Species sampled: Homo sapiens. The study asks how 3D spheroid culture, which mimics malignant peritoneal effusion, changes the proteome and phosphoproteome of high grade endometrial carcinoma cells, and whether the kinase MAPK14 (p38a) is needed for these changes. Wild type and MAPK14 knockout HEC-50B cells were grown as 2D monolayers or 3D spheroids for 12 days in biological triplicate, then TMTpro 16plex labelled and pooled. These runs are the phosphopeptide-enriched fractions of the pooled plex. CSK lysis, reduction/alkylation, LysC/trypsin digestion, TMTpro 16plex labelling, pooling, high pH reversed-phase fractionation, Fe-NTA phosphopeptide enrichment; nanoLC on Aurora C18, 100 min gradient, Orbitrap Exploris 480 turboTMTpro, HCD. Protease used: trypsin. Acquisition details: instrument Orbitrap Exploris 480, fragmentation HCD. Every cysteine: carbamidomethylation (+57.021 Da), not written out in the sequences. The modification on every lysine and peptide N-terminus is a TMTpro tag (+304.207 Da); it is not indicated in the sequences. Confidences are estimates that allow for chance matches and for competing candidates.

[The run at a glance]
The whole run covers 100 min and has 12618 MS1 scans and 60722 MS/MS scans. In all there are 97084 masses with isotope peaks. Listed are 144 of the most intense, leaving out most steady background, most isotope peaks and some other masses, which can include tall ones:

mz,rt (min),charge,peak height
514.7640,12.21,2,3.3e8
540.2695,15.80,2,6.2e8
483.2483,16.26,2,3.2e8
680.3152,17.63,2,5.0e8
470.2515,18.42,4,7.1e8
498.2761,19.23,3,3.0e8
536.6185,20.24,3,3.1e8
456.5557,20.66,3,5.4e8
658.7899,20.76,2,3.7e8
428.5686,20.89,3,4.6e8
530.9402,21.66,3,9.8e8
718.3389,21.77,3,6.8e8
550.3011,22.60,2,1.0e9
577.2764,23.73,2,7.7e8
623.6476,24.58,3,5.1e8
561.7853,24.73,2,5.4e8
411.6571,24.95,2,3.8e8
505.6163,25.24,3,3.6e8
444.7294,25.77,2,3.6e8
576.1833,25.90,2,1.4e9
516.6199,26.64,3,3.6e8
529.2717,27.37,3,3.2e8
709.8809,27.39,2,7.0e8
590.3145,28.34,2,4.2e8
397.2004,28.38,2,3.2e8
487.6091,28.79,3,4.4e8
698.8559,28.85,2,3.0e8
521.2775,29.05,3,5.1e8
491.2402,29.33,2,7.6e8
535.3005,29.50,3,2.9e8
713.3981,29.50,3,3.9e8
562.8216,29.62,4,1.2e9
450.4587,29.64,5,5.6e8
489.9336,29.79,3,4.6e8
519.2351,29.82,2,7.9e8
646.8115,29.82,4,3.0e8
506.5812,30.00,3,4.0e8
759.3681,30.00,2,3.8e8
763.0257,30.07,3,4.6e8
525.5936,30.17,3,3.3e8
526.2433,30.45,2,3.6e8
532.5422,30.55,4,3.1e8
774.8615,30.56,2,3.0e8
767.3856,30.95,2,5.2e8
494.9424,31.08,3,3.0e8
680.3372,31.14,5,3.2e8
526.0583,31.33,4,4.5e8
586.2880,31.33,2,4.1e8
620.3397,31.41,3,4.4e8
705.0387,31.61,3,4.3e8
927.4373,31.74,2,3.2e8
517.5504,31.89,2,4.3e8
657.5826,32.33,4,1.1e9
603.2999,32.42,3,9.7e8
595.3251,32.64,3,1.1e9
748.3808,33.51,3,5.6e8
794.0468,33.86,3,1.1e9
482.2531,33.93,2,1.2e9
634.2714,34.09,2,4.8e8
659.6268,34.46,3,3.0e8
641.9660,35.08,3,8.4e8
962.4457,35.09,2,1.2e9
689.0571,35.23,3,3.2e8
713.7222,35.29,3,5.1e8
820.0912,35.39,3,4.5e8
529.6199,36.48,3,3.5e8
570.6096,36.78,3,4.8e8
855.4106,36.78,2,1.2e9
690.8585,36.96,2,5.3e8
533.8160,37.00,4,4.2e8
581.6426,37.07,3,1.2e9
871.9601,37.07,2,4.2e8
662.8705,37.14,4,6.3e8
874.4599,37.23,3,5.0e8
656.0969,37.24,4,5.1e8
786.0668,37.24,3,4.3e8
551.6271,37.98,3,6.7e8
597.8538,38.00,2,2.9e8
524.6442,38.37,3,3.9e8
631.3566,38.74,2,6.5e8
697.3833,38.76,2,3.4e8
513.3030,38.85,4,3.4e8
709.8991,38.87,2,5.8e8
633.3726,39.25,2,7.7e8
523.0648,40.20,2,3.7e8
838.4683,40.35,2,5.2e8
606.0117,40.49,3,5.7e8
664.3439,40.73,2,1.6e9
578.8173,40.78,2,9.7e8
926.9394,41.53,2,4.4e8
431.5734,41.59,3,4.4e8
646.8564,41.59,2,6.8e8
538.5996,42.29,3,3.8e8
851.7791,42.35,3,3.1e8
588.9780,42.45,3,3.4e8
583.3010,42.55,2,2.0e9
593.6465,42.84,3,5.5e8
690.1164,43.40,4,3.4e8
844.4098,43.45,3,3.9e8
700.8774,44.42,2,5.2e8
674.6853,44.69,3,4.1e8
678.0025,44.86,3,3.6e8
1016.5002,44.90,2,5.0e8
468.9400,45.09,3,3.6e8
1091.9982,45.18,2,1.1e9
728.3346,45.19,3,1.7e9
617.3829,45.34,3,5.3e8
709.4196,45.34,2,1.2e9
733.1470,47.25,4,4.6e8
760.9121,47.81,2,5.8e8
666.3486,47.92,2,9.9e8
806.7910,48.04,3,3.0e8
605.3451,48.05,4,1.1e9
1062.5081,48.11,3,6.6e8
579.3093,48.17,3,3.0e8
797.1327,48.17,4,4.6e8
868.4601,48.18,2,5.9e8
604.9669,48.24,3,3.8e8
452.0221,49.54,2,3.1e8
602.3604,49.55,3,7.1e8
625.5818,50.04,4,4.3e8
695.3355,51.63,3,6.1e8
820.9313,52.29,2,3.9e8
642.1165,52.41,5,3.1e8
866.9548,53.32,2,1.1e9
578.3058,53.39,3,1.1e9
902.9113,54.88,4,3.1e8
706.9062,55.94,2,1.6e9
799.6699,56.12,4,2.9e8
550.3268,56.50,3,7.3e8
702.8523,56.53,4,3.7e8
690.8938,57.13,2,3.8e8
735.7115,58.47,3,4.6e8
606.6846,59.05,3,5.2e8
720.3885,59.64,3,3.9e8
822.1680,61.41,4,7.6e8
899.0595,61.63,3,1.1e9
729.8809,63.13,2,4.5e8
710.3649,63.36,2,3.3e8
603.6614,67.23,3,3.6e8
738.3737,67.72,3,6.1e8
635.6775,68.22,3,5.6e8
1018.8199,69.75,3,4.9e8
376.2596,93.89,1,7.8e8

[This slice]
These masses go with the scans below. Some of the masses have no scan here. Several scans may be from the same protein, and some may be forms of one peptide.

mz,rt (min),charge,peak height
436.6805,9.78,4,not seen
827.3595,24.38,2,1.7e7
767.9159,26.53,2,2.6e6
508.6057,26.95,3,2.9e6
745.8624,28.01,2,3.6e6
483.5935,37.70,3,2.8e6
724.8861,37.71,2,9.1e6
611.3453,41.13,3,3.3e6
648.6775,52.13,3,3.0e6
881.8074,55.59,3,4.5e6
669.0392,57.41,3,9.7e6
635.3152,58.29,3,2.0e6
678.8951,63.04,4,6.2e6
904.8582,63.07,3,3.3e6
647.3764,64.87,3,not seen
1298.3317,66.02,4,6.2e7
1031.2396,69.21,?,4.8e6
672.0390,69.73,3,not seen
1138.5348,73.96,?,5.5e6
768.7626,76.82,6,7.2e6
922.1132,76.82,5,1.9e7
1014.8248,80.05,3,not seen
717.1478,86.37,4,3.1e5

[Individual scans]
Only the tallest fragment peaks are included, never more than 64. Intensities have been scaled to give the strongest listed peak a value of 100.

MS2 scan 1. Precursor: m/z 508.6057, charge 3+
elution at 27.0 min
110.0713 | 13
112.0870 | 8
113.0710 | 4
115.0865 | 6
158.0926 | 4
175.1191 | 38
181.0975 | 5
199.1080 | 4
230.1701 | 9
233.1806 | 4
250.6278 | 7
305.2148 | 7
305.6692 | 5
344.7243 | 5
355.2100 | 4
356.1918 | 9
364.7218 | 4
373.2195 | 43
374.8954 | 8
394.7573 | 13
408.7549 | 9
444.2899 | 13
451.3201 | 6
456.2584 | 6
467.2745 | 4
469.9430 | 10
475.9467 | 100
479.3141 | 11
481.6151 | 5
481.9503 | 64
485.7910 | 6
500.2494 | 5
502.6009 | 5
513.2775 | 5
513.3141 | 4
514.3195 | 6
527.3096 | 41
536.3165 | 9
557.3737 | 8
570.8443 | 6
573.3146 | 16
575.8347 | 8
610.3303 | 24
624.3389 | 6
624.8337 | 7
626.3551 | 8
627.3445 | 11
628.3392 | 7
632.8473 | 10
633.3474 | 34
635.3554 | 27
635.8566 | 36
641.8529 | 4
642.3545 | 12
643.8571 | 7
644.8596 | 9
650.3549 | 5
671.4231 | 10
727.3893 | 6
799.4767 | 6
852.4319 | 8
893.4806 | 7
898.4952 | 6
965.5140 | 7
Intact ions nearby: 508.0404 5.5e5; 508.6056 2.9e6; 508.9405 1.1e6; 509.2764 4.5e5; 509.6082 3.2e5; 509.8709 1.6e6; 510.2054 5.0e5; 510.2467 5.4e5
Peptide: RLNQPGT(ph)PTR (confident, 99%)
Protein: Dual specificity mitogen-activated protein kinase kinase 2 (MAP2K2, P36507)
Peak labels:
112.0870: immonium R-NH3
158.0926: y1-NH3
175.1191: y1
181.0975: internal-PT-H2O
199.1080: internal-PT
305.2148: intact tag
305.6692: y6-H3PO4 2+
344.7243: b3 2+
355.2100: y3-H2O
356.1918: y3-NH3
373.2195: y3
408.7549: b4 2+
456.2584: y4-H3PO4
475.9467: precursor-H3PO4 3+
485.7910: b6 2+
502.6009: precursor-H2O 3+
513.2775: y5-H3PO4
527.3096: b7-H3PO4 2+
557.3737: b2-NH3
575.8347: b8-H3PO4 2+
610.3303: y6-H3PO4
626.3551: b9-H3PO4 2+
671.4231: b3-NH3
799.4767: b4-NH3
852.4319: y8-H3PO4
965.5140: y9-H3PO4

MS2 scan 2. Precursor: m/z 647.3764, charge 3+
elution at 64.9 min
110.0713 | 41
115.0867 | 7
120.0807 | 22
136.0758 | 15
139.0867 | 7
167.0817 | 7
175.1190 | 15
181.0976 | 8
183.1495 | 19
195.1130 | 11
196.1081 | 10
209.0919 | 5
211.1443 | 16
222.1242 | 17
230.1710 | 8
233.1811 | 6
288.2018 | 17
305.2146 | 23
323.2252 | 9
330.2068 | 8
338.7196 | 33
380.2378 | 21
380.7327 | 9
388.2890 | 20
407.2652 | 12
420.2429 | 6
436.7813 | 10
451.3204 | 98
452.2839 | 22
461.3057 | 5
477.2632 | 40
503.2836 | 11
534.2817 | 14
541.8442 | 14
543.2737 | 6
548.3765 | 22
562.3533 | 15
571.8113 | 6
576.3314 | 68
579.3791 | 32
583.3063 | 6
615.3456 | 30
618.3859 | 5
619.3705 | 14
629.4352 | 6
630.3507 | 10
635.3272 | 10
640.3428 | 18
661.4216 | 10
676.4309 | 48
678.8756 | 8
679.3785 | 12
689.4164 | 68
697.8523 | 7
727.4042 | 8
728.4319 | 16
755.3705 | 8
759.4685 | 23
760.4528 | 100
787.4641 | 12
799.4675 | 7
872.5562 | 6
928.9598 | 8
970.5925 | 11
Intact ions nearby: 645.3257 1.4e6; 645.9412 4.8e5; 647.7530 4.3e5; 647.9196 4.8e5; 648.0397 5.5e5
Peptide: GDVIAPLIT(ph)PQK (confident, 99%)
Protein: Deoxynucleoside triphosphate triphosphohydrolase SAMHD1 (SAMHD1, Q9Y3Z3)
Peak labels:
183.1495: internal-PL-CO
211.1443: internal-PL
305.2146: intact tag
330.2068: y3-NH3 2+
338.7196: y3 2+
380.2378: y4-H3PO4 2+
436.7813: y5-H3PO4 2+
451.3204: y1
477.2632: b2
541.8442: y7-H3PO4 2+
562.3533: y2-NH3
576.3314: b3
579.3791: y2
661.4216: a4
676.4309: y3
689.4164: b4
759.4685: y4-H3PO4
760.4528: b5
872.5562: y5-H3PO4
970.5925: b7

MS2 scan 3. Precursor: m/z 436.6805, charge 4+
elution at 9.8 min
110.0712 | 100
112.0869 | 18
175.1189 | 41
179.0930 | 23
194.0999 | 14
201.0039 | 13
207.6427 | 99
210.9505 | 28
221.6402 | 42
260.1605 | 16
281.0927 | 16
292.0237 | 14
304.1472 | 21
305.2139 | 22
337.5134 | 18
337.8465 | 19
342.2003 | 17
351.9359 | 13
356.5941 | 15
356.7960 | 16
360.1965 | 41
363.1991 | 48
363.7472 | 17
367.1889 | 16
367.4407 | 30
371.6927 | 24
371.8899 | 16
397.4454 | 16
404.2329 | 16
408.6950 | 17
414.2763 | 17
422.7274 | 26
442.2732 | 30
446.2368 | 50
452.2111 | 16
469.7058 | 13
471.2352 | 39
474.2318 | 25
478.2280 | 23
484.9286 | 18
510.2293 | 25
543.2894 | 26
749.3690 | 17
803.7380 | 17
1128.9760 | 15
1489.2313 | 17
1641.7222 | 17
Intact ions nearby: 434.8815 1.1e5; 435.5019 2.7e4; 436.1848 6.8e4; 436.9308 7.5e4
Peptide: HSHS(ph)HS(ph)PM(ox)STR (tentative, 45%); or HS(ph)HSHS(ph)PM(ox)STR (doubtful, 35%); or HS(ph)HS(ph)HSPM(ox)STR (doubtful, 15%)
Protein: Transformer-2 protein homolog beta (TRA2B, P62995)
Peak labels under the best match:
110.0712: immonium H
112.0869: immonium R-NH3
175.1189: y1
221.6402: b1 2+
304.1472: y5 2+
305.2139: intact tag
363.1991: y3
414.2763: a1
442.2732: b1
446.2368: y4-CH4SO
510.2293: y4
543.2894: y5-CH4SO

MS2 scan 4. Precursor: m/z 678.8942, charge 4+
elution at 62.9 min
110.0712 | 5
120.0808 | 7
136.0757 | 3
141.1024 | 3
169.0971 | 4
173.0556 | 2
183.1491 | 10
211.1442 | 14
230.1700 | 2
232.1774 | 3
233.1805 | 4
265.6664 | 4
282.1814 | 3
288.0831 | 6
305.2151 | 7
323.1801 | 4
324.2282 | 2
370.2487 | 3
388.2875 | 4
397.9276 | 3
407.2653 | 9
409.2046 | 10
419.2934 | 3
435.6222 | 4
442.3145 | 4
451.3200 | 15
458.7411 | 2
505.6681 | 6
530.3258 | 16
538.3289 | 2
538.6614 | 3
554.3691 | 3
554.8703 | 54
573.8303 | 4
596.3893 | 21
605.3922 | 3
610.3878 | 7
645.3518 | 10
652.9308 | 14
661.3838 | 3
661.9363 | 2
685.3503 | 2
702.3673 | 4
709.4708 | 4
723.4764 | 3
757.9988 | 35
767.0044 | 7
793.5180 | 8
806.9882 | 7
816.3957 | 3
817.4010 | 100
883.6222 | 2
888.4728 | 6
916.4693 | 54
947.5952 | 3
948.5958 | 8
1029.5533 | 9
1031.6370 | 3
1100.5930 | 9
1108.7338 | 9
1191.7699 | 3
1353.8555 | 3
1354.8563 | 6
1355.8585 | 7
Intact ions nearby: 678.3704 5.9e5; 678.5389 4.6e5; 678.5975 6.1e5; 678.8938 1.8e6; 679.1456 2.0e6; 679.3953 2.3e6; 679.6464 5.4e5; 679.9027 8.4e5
Peptide: PQDGDVIAPLIT(ph)PQKK (confident, 99%)
Protein: Deoxynucleoside triphosphate triphosphohydrolase SAMHD1 (SAMHD1, Q9Y3Z3)
Peak labels:
141.1024: internal-AP-CO
169.0971: internal-AP
173.0556: internal-DG
183.1491: internal-PL-CO
211.1442: internal-PL
282.1814: internal-IAP
288.0831: internal-DGD
305.2151: intact tag
324.2282: internal-PLI
370.2487: y4 3+
442.3145: y2 2+
451.3200: y1
530.3258: b2
538.3289: y8 3+
538.6614: y8 3+ iso1
554.8703: y4 2+
596.3893: y5-H3PO4 2+
645.3518: b3
652.9308: y6-H3PO4 2+
685.3503: b4-NH3
702.3673: b4
709.4708: y7-H3PO4 2+
757.9988: y8-H3PO4 2+
793.5180: y9-H3PO4 2+
806.9882: y8 2+
817.4010: b5
883.6222: y2
888.4728: a6
916.4693: b6
1029.5533: b7
1100.5930: b8
1108.7338: y4
1191.7699: y5-H3PO4

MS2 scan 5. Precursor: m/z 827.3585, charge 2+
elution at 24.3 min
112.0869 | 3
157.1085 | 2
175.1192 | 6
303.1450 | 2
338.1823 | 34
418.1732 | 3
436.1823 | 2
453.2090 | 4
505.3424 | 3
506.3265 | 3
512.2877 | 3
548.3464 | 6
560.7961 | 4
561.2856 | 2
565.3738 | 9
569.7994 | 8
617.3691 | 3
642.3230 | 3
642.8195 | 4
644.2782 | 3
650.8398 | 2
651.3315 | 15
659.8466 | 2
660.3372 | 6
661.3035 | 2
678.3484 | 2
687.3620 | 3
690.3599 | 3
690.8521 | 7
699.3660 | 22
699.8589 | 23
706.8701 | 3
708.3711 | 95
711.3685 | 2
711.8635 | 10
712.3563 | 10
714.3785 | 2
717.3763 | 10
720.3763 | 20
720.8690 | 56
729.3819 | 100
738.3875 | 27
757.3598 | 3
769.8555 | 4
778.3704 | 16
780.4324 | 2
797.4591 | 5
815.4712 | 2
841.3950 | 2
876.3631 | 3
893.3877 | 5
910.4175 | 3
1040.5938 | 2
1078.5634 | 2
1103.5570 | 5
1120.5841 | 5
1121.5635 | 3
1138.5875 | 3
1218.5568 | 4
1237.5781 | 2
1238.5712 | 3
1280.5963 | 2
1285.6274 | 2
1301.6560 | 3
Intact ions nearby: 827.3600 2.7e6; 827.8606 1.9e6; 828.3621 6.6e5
Peptide: SRS(ph)YS(ph)RDYR (leaning, 80%); or S(ph)RSYS(ph)RDYR (doubtful, 10%)
Protein: Transformer-2 protein homolog beta (TRA2B, P62995)
Peak labels under the best match:
112.0869: immonium R-NH3
157.1085: y1-H2O
175.1192: y1
338.1823: y2
436.1823: y3-NH3
453.2090: y3
548.3464: b2
617.3691: b3-H3PO4
687.3620: a3
778.3704: precursor-H3PO4 2+
780.4324: b4-H3PO4
841.3950: y6-H3PO4
1218.5568: b7-H3PO4

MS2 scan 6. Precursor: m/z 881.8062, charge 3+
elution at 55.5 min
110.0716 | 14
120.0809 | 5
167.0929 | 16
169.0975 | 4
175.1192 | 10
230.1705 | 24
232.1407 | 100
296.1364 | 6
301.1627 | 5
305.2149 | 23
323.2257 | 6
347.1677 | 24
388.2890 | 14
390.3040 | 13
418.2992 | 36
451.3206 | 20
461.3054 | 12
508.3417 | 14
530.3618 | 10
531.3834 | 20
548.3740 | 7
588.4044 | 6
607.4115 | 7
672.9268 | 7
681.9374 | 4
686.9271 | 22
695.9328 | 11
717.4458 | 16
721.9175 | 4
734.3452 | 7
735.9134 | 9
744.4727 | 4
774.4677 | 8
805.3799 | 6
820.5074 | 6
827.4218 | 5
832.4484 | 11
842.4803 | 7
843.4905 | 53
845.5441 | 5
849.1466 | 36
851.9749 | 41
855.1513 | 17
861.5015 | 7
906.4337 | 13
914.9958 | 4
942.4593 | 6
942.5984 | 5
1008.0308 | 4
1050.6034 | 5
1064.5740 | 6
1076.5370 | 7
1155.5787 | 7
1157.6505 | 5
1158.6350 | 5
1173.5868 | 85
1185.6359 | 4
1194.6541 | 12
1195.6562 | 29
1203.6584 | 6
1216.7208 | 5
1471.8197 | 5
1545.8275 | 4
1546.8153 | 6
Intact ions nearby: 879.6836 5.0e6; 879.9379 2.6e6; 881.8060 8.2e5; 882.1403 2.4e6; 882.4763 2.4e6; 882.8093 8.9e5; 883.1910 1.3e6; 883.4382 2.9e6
Peptide: LLGEGSPKPGIT(ph)ASSNVN(deam)GR (fairly confident, 90%)
Protein: E3 ubiquitin-protein ligase CBL-B (CBLB, Q13191)
Peak labels:
175.1192: y1
232.1407: y2
305.2149: intact tag
347.1677: y3
390.3040: a1
418.2992: b1
530.3618: internal-PK
531.3834: b2
588.4044: b3
686.9271: b8-H2O 2+
695.9328: b8 2+
717.4458: b4
734.3452: y7
774.4677: b5
805.3799: y8
820.5074: b11-H2O 2+
843.4905: b6-H2O
849.1466: precursor-H3PO4 3+
861.5015: b6
914.9958: y16-H3PO4 2+
1008.0308: y18-H3PO4 2+
1050.6034: b16-H3PO4 2+
1064.5740: y19-H3PO4 2+
1155.5787: y12-H3PO4
1157.6505: b18-H3PO4 2+

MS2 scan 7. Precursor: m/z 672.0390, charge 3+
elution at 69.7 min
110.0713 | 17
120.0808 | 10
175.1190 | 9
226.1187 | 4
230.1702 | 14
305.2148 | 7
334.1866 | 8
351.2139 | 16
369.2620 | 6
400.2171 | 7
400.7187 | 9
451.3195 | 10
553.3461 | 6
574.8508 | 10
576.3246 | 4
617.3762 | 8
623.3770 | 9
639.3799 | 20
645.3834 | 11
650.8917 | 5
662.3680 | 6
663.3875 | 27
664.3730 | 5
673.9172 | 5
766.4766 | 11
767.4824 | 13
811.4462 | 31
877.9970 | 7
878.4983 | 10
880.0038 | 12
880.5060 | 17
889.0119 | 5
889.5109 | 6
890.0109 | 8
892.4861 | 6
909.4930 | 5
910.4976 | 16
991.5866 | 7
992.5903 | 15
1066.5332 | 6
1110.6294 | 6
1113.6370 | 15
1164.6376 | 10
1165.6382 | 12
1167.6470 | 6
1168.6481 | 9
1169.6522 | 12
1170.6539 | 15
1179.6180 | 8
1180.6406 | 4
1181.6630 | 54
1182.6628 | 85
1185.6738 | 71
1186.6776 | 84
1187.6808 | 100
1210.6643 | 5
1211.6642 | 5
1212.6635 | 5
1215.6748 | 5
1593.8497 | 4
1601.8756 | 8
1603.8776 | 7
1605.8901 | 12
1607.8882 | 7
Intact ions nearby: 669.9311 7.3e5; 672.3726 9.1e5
Peptide: KLAS(ph)DAGIFFTR (confident, 99%)
Protein: Endophilin-B2 (SH3GLB2, Q9NR46)
Peak labels:
120.0808: immonium F
175.1190: y1
305.2148: intact tag
369.2620: b1 2+
553.3461: b5-H3PO4 2+
617.3762: b7-H3PO4 2+
639.3799: precursor-H3PO4 3+
673.9172: b8-H3PO4 2+
811.4462: y7
1066.5332: y10-H3PO4
1179.6180: y11-H3PO4
1185.6738: b5-H2O
1186.6776: b5-H2O iso1
1187.6808: b5-H2O iso2

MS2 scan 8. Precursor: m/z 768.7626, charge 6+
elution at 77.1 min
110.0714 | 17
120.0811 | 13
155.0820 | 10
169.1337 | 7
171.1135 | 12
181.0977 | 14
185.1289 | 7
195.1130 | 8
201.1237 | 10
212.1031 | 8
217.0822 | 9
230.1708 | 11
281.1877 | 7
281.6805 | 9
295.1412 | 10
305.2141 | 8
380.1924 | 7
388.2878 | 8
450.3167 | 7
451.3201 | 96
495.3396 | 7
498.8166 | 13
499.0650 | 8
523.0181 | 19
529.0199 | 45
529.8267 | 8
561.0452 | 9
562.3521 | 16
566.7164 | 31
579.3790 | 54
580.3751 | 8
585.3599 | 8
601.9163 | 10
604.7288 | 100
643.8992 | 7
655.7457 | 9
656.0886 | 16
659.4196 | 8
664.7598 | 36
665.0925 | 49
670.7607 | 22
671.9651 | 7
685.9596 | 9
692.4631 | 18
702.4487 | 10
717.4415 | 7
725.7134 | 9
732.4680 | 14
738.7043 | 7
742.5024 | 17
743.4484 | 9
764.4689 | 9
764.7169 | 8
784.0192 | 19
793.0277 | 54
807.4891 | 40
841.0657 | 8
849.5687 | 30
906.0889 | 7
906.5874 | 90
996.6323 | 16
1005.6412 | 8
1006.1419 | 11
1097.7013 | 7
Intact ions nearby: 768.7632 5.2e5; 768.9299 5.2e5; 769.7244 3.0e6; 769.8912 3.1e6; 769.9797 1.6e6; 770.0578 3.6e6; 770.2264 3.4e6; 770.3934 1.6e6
Peptide: RKPVLPALTINPTIAEGPS(ph)PTSEGASEANLVDLQK at M+1 (tentative, 50%); or RKPVLPALTINPTIAEGPSPTSEGAS(ph)EANLVDLQK at M+1 (doubtful, 15%); or RKPVLPALTINPTIAEGPSPTS(ph)EGASEANLVDLQK at M+1 (doubtful, 15%); or RKPVLPALTINPTIAEGPSPT(ph)SEGASEANLVDLQK at M+1 (doubtful, 5%); or none of these (doubtful, 15%)
Protein: Dual specificity mitogen-activated protein kinase kinase 2 (MAP2K2, P36507)
Peak labels under the best match:
155.0820: internal-GP
185.1289: internal-AL
212.1031: internal-NP
217.0822: internal-SE
281.6805: y2-NH3 2+
305.2141: intact tag
451.3201: y1
495.3396: b8 3+
529.0199: b9 3+
562.3521: y2-NH3
566.7164: b10 3+
579.3790: y2
601.9163: b5 2+
604.7288: b11 3+
670.7607: b13 3+
685.9596: b7 2+
692.4631: y3
742.5024: b8 2+
784.0192: b9-H2O 2+
793.0277: b9 2+
807.4891: y4
849.5687: b10 2+
906.5874: b11 2+
996.6323: b13-H2O 2+
1005.6412: b13 2+
1006.1419: b13 2+ iso1
1097.7013: b15 2+

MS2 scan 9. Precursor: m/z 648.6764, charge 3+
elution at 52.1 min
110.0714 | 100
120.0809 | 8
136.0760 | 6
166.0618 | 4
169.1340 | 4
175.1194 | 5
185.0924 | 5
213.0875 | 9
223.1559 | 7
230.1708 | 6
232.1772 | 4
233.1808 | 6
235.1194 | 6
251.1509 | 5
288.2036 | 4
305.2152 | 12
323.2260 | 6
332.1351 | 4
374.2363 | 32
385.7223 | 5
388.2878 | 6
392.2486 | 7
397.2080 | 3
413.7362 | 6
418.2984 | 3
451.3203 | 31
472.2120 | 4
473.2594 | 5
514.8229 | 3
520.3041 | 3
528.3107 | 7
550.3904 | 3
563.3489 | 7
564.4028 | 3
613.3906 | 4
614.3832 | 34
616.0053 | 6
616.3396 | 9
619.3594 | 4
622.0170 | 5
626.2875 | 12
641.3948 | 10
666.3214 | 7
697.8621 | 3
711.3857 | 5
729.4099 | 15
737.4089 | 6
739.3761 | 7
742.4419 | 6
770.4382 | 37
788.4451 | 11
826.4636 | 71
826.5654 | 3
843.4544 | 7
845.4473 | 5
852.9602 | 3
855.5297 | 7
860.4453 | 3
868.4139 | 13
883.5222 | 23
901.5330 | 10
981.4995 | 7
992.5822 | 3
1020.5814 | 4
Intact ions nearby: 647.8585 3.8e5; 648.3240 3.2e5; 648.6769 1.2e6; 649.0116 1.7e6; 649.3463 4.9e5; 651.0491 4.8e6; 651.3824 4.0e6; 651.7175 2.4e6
Peptide: S(ph)PGLELHPDYK (confident, 99%)
Protein: Deoxynucleoside triphosphate triphosphohydrolase SAMHD1 (SAMHD1, Q9Y3Z3)
Peak labels:
110.0714: immonium H
136.0760: immonium Y
185.0924: internal-PD-CO
213.0875: internal-PD
223.1559: internal-LH-CO
235.1194: internal-HP
251.1509: internal-LH
305.2152: intact tag
397.2080: internal-PGLE
413.7362: y4 2+
451.3203: y1
472.2120: b1
473.2594: y5-H2O 2+
528.3107: b3-H3PO4
614.3832: y2
626.2875: b3
641.3948: b4-H3PO4
729.4099: y3
739.3761: b4
770.4382: b5-H3PO4
826.4636: y4
868.4139: b5
883.5222: b6-H3PO4
981.4995: b6
1020.5814: b7-H3PO4

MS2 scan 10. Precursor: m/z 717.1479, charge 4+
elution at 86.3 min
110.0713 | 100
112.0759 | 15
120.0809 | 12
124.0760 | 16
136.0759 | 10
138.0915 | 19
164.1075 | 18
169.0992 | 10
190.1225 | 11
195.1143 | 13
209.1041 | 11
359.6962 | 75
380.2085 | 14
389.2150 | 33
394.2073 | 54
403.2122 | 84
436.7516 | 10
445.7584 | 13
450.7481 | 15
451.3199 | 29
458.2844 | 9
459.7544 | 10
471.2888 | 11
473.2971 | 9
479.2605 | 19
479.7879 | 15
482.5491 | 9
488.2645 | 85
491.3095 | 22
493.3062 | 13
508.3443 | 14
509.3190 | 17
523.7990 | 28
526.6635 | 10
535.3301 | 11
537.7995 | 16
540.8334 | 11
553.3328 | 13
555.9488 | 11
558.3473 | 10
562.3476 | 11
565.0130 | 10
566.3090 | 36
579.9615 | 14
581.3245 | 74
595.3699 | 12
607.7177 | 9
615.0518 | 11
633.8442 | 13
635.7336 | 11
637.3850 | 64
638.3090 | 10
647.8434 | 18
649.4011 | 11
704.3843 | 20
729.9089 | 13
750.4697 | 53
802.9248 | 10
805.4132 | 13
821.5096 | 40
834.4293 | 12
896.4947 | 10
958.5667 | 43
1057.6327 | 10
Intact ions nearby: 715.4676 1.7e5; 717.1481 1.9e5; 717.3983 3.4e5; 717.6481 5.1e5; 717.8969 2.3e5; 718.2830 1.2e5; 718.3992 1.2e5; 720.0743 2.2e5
Peptide: FEHSLGVGYLAGCLVHALGEK (confident, 99%)
Protein: Deoxynucleoside triphosphate triphosphohydrolase SAMHD1 (SAMHD1, Q9Y3Z3)
Peak labels:
110.0713: immonium H
120.0809: immonium F
136.0759: immonium Y
209.1041: internal-HA
359.6962: b3 2+
394.2073: b4-H2O 2+
403.2122: b4 2+
450.7481: b5-H2O 2+
451.3199: y1
459.7544: b5 2+
479.2605: b6-H2O 2+
479.7879: y6 2+
488.2645: b6 2+
537.7995: b7 2+
553.3328: a2
562.3476: y2-H2O
566.3090: b8 2+
581.3245: b2
637.3850: y3
647.8434: b9 2+
704.3843: b10 2+
729.9089: y11 2+
750.4697: y4
805.4132: b4
821.5096: y5
896.4947: y14 2+
958.5667: y6
1057.6327: y7

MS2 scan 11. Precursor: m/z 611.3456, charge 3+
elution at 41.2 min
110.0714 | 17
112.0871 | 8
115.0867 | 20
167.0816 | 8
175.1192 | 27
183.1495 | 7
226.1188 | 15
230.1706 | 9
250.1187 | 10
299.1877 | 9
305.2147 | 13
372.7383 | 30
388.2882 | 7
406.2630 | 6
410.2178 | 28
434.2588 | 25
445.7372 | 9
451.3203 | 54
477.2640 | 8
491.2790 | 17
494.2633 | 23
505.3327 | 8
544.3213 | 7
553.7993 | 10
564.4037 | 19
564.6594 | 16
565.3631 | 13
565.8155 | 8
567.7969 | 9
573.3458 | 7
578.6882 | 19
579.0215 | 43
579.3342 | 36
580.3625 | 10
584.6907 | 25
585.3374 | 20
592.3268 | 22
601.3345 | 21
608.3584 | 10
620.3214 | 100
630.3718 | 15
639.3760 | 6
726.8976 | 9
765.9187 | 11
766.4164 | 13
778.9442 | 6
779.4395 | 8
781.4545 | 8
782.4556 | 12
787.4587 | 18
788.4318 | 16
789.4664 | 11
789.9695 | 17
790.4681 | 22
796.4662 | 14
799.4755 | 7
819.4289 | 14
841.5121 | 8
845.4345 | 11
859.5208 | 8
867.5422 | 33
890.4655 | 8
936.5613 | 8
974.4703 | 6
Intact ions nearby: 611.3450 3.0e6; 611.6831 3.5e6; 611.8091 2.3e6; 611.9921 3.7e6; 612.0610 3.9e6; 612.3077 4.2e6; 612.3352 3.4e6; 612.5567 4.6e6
Peptide: TVHRS(ph)PLLLGAQR (confident, 99%)
Protein: Rho guanine nucleotide exchange factor 26 (ARHGEF26, Q96DR7)
Peak labels:
110.0714: immonium H
112.0871: immonium R-NH3
175.1192: y1
305.2147: intact tag
406.2630: b1
434.2588: b5-H3PO4 2+
505.3327: b2
544.3213: y5
578.6882: precursor-H3PO4 3+
867.5422: y8
936.5613: y9-H3PO4

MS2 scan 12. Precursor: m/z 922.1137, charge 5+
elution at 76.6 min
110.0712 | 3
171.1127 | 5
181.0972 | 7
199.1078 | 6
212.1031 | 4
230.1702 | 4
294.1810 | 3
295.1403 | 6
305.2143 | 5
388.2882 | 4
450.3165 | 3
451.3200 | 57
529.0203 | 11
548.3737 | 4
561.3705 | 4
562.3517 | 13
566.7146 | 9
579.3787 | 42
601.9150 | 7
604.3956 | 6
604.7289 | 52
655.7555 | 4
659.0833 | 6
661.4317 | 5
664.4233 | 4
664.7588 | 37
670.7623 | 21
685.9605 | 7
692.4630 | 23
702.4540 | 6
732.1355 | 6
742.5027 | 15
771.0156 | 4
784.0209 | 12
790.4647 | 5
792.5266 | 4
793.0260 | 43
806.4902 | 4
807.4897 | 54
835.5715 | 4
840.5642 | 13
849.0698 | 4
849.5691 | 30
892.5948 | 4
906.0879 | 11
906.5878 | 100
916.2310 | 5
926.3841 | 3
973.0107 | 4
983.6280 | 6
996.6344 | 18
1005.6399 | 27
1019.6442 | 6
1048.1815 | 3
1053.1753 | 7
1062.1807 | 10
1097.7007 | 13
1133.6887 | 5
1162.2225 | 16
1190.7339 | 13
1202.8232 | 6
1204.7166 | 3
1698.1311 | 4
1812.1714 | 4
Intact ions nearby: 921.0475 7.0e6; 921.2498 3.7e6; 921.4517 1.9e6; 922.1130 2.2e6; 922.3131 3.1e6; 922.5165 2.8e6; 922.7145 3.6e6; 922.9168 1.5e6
Peptide: RKPVLPALTINPTIAEGPS(ph)PTSEGASEANLVDLQK (doubtful, 30%); or RKPVLPALTINPTIAEGPSPTS(ph)EGASEANLVDLQK (doubtful, 25%); or RKPVLPALTINPTIAEGPSPTSEGAS(ph)EANLVDLQK (doubtful, 25%); or RKPVLPALTINPTIAEGPSPT(ph)SEGASEANLVDLQK (doubtful, 15%)
Protein: Dual specificity mitogen-activated protein kinase kinase 2 (MAP2K2, P36507)
Peak labels under the best match:
171.1127: internal-PT-CO
181.0972: internal-PT-H2O
199.1078: internal-PT
212.1031: internal-NP
305.2143: intact tag
451.3200: y1
529.0203: b9 3+
561.3705: y2-H2O
562.3517: y2-NH3
566.7146: b10 3+
579.3787: y2
601.9150: b5 2+
604.7289: b11 3+
670.7623: b13 3+
685.9605: b7 2+
692.4630: y3
732.1355: b15 3+
742.5027: b8 2+
784.0209: b9-H2O 2+
790.4647: y4-NH3
793.0260: b9 2+
807.4897: y4
840.5642: b10-H2O 2+
849.5691: b10 2+
906.5878: b11 2+
973.0107: y16-H2O 2+
996.6344: b13-H2O 2+
1005.6399: b13 2+
1019.6442: y6
1053.1753: b14-H2O 2+
1062.1807: b14 2+
1097.7007: b15 2+
1133.6887: y7
1162.2225: b16 2+
1190.7339: b17 2+
1202.8232: b5
1204.7166: y8
1698.1311: b10
1812.1714: b11

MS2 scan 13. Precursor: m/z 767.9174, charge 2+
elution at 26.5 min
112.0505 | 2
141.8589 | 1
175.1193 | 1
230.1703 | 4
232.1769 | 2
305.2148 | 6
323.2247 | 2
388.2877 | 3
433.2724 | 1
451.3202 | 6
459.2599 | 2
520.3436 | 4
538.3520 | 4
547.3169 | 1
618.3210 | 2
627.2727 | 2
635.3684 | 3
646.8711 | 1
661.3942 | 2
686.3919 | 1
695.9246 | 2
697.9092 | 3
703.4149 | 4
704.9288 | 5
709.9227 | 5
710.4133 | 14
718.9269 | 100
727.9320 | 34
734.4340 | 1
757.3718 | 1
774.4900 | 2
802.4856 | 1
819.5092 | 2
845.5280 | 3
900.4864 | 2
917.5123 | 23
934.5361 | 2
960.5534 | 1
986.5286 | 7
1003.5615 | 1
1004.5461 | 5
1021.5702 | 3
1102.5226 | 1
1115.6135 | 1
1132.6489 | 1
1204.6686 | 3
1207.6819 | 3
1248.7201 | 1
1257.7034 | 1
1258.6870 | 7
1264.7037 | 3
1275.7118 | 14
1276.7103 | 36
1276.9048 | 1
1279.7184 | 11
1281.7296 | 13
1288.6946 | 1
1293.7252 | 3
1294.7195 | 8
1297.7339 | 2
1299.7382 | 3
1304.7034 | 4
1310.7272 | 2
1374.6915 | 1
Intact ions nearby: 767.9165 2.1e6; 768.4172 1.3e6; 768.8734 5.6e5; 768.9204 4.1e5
Peptide: QNRVDS(ph)K (confident, 99%)
Protein: Disintegrin and metalloproteinase domain-containing protein 17 (ADAM17, P78536)
Peak labels:
305.2148: intact tag
433.2724: b1
451.3202: y1
459.2599: b5 2+
520.3436: y2-H3PO4
547.3169: b2
618.3210: y2
635.3684: y3-H3PO4
686.3919: b3-NH3
703.4149: b3
718.9269: precursor-H3PO4 2+
734.4340: y4-H3PO4
774.4900: a4
802.4856: b4
900.4864: b5-NH3
917.5123: b5
986.5286: b6-H3PO4

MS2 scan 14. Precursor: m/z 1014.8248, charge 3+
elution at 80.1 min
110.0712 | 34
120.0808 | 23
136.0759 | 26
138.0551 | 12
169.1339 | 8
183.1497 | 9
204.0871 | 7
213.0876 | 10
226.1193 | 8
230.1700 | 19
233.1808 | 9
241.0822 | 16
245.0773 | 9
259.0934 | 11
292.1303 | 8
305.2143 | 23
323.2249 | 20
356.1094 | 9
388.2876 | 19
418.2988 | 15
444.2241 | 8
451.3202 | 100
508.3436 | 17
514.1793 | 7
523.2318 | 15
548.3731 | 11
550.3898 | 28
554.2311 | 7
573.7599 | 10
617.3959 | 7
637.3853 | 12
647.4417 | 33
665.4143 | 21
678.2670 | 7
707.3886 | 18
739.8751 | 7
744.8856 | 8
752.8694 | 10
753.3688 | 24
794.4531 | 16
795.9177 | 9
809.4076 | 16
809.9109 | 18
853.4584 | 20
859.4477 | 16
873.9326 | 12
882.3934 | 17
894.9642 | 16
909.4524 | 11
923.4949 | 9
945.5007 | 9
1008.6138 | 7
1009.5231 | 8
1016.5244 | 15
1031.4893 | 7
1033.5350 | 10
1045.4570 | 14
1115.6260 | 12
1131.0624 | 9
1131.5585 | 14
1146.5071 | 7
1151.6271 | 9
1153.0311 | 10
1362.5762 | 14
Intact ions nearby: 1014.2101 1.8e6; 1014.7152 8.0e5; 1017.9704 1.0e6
Peptide: SCSENYTTDFIYQLYSEEGK (fairly confident, 90%)
Protein: ATP-dependent 6-phosphofructokinase, platelet type (PFKP, Q01813)
Peak labels:
120.0808: immonium F
136.0759: immonium Y
305.2143: intact tag
451.3202: y1
508.3436: y2
637.3853: y3
853.4584: y5
882.3934: b5
1016.5244: y6
1045.4570: b6
1146.5071: b7
1362.5762: b9

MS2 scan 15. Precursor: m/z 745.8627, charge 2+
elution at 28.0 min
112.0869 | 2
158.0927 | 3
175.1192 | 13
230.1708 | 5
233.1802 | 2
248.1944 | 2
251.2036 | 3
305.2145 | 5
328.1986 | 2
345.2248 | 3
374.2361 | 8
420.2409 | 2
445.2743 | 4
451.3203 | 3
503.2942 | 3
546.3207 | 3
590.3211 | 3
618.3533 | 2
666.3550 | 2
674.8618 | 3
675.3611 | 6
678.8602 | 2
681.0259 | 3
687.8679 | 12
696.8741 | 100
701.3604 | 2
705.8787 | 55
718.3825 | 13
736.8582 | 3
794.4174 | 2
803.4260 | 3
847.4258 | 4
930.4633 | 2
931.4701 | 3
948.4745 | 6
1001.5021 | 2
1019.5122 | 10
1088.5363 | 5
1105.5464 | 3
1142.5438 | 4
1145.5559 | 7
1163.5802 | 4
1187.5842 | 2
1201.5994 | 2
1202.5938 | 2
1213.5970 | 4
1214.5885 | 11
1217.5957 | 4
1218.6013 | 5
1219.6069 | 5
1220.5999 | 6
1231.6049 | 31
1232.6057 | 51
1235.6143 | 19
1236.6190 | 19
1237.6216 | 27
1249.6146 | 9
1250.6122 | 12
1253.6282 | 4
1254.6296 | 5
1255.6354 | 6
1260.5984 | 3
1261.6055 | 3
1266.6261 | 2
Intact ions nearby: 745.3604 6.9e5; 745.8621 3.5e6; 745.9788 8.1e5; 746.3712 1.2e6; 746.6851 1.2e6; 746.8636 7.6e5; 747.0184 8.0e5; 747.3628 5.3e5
Peptide: S(ph)ATEQSGTGIR (confident, 99%)
Protein: Apoptosis-inducing factor 1, mitochondrial (AIFM1, O95831)
Peak labels:
112.0869: immonium R-NH3
158.0927: y1-NH3
175.1192: y1
305.2145: intact tag
328.1986: y3-NH3
345.2248: y3
445.2743: b2-H3PO4
503.2942: y5
546.3207: b3-H3PO4
590.3211: y6
675.3611: b4-H3PO4
696.8741: precursor-H3PO4 2+
701.3604: y7-NH3
718.3825: y7
736.8582: precursor-H2O 2+
803.4260: b5-H3PO4
847.4258: y8
930.4633: y9-H2O
931.4701: y9-H2O iso1
948.4745: y9
1001.5021: y10-H2O
1019.5122: y10
1105.5464: b9-H3PO4

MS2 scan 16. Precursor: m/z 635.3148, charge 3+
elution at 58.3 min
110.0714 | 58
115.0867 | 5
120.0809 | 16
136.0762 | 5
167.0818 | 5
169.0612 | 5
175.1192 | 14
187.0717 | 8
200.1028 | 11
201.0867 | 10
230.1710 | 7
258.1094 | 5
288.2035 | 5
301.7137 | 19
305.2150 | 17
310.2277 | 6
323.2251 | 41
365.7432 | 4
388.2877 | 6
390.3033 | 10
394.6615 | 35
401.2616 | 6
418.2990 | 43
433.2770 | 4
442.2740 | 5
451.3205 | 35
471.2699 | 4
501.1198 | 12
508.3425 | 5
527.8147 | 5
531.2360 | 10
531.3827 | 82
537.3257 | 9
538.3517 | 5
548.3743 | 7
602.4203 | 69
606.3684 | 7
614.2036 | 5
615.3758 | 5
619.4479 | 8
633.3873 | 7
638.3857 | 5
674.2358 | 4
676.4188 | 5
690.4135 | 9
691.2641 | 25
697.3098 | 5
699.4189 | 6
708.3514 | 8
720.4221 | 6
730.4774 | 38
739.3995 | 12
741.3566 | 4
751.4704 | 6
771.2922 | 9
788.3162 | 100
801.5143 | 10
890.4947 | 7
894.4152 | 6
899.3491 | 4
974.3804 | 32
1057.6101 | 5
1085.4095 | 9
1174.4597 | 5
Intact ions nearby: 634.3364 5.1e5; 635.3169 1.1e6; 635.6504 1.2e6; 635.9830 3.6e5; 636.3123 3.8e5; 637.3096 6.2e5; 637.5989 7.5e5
Peptide: LLAQAEGEPCY(ph)IR (confident, 99%)
Protein: Non-receptor tyrosine-protein kinase TYK2 (TYK2, P29597)
Peak labels:
136.0762: immonium Y
169.0612: internal-EG-H2O
175.1192: y1
187.0717: internal-EG
200.1028: internal-AQ
201.0867: internal-AE
258.1094: internal-AEG
288.2035: y2
305.2150: intact tag
390.3033: a1
394.6615: y5 2+
418.2990: b1
501.1198: internal-PCY(ph)
531.2360: y3
531.3827: b2
602.4203: b3
614.2036: internal-PCY(ph)I
674.2358: y4-NH3
691.2641: y4
730.4774: b4
771.2922: y5-NH3
788.3162: y5
801.5143: b5
899.3491: y6-H2O
974.3804: y7
1085.4095: y8-H2O
1174.4597: y9

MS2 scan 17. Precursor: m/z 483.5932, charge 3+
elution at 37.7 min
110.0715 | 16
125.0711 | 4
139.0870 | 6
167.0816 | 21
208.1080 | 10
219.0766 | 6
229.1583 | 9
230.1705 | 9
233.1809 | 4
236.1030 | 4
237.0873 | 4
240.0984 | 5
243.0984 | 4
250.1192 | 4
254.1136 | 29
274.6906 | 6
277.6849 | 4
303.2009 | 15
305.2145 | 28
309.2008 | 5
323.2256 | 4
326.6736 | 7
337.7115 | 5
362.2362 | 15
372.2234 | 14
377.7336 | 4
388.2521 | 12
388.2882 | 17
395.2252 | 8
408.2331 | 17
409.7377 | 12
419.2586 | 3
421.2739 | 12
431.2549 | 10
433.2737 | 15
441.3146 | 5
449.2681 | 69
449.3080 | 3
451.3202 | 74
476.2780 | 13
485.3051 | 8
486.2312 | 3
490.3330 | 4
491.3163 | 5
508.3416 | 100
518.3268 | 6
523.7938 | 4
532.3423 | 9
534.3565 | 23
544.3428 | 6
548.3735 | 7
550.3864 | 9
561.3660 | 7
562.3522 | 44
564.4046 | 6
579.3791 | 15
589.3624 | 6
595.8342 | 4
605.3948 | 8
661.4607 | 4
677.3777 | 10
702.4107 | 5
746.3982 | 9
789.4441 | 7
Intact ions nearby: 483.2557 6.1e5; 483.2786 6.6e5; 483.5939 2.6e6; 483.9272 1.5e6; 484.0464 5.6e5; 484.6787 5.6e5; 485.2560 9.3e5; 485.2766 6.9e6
Peptide: GSLDS(ph)PGK (confident, 99%)
Protein: Nuclear migration protein nudC (NUDC, Q9Y266)
Peak labels:
303.2009: y3 2+
305.2145: intact tag
337.7115: y4-H3PO4 2+
362.2362: b1
395.2252: y5-H3PO4 2+
421.2739: a2
431.2549: b2-H2O
449.2681: b2
451.3202: y1
490.3330: y2-H2O
491.3163: y2-NH3
508.3416: y2
534.3565: a3
544.3428: b3-H2O
562.3522: b3
605.3948: y3
677.3777: b4
746.3982: b5-H3PO4
789.4441: y5-H3PO4

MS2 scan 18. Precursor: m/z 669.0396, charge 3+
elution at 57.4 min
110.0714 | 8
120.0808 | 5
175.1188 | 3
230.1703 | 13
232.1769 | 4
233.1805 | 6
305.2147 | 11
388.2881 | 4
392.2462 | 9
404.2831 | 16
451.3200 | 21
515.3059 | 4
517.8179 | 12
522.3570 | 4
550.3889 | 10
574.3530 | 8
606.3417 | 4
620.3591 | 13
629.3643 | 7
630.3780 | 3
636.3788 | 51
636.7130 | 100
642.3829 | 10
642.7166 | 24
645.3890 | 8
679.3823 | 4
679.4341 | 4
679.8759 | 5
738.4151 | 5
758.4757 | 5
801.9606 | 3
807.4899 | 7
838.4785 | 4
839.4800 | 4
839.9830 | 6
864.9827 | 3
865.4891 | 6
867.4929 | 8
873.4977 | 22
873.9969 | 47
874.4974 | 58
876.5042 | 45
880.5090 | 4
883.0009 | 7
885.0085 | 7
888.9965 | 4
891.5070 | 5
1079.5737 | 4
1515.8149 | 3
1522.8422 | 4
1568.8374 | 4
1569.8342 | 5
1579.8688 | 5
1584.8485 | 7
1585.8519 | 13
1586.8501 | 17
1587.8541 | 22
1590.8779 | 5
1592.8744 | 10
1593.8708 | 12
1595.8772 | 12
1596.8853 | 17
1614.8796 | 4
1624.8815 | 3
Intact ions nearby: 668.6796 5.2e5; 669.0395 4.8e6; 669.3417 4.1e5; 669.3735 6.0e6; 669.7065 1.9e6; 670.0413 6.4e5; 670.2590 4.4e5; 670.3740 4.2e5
Peptide: SLS(ph)AIDRAGAEVK (fairly confident, 95%)
Protein: Apoptosis-inducing factor 1, mitochondrial (AIFM1, O95831)
Peak labels:
305.2147: intact tag
392.2462: b1
451.3200: y1
515.3059: b7-H3PO4 2+
517.8179: y7 2+
550.3889: y2
574.3530: b3-H3PO4
636.3788: precursor-H3PO4 3+
636.7130: precursor-H3PO4 3+ iso1
645.3890: b4-H3PO4
679.4341: y3
758.4757: b5-H3PO4
807.4899: y5
873.4977: b6-H3PO4

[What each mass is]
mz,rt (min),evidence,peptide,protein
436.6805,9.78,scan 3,HSHS(ph)HS(ph)PM(ox)STR (site uncertain),TRA2B
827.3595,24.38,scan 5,SRS(ph)YS(ph)RDYR (site uncertain),TRA2B
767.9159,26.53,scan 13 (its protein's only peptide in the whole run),QNRVDS(ph)K,ADAM17 (rests on one peptide)
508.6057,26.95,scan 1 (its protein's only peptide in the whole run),RLNQPGT(ph)PTR,MAP2K2 (rests on one peptide)
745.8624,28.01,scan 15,S(ph)ATEQSGTGIR,AIFM1
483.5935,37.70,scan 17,GSLDS(ph)PGK,NUDC
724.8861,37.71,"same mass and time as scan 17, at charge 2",GSLDS(ph)PGK,NUDC
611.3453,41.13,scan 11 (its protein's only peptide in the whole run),TVHRS(ph)PLLLGAQR,ARHGEF26 (rests on one peptide)
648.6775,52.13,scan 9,S(ph)PGLELHPDYK,SAMHD1
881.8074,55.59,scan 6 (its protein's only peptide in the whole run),LLGEGSPKPGIT(ph)ASSNVN(deam)GR,CBLB (rests on one peptide)
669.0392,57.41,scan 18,SLS(ph)AIDRAGAEVK,AIFM1
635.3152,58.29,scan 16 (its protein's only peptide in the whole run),LLAQAEGEPCY(ph)IR,TYK2 (rests on one peptide)
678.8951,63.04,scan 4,PQDGDVIAPLIT(ph)PQKK,SAMHD1
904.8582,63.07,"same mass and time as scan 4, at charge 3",PQDGDVIAPLIT(ph)PQKK,SAMHD1
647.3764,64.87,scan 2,GDVIAPLIT(ph)PQK,SAMHD1
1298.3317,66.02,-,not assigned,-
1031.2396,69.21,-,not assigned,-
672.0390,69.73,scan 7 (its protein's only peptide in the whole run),KLAS(ph)DAGIFFTR,SH3GLB2 (rests on one peptide)
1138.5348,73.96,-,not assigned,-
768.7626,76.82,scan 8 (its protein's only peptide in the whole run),RKPVLPALTINPTIAEGPS(ph)PTSEGASEANLVDLQK at M+1 (site uncertain),MAP2K2 (rests on one peptide)
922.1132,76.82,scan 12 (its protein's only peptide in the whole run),RKPVLPALTINPTIAEGPS(ph)PTSEGASEANLVDLQK (site uncertain),MAP2K2 (rests on one peptide)
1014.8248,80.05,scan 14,SCSENYTTDFIYQLYSEEGK,PFKP
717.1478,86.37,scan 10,FEHSLGVGYLAGCLVHALGEK,SAMHD1

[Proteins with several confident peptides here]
- Scans 1, 8 and 12: 2 peptides of Dual specificity mitogen-activated protein kinase kinase 2 (MAP2K2, P36507). These scans cover residues 5-39 and 388-397 of its 400 residues.
- Scans 2, 4, 9 and 10: 4 peptides of Deoxynucleoside triphosphate triphosphohydrolase SAMHD1 (SAMHD1, Q9Y3Z3). These scans cover residues 33-43, 165-185 and 581-596 of its 626 residues.
- Scans 3 and 5: 2 peptides of Transformer-2 protein homolog beta (TRA2B, P62995). These scans cover residues 83-91 and 94-104 of its 288 residues.
- Scans 15 and 18: 2 peptides of Apoptosis-inducing factor 1, mitochondrial (AIFM1, O95831). These scans cover residues 266-278 and 519-529 of its 613 residues.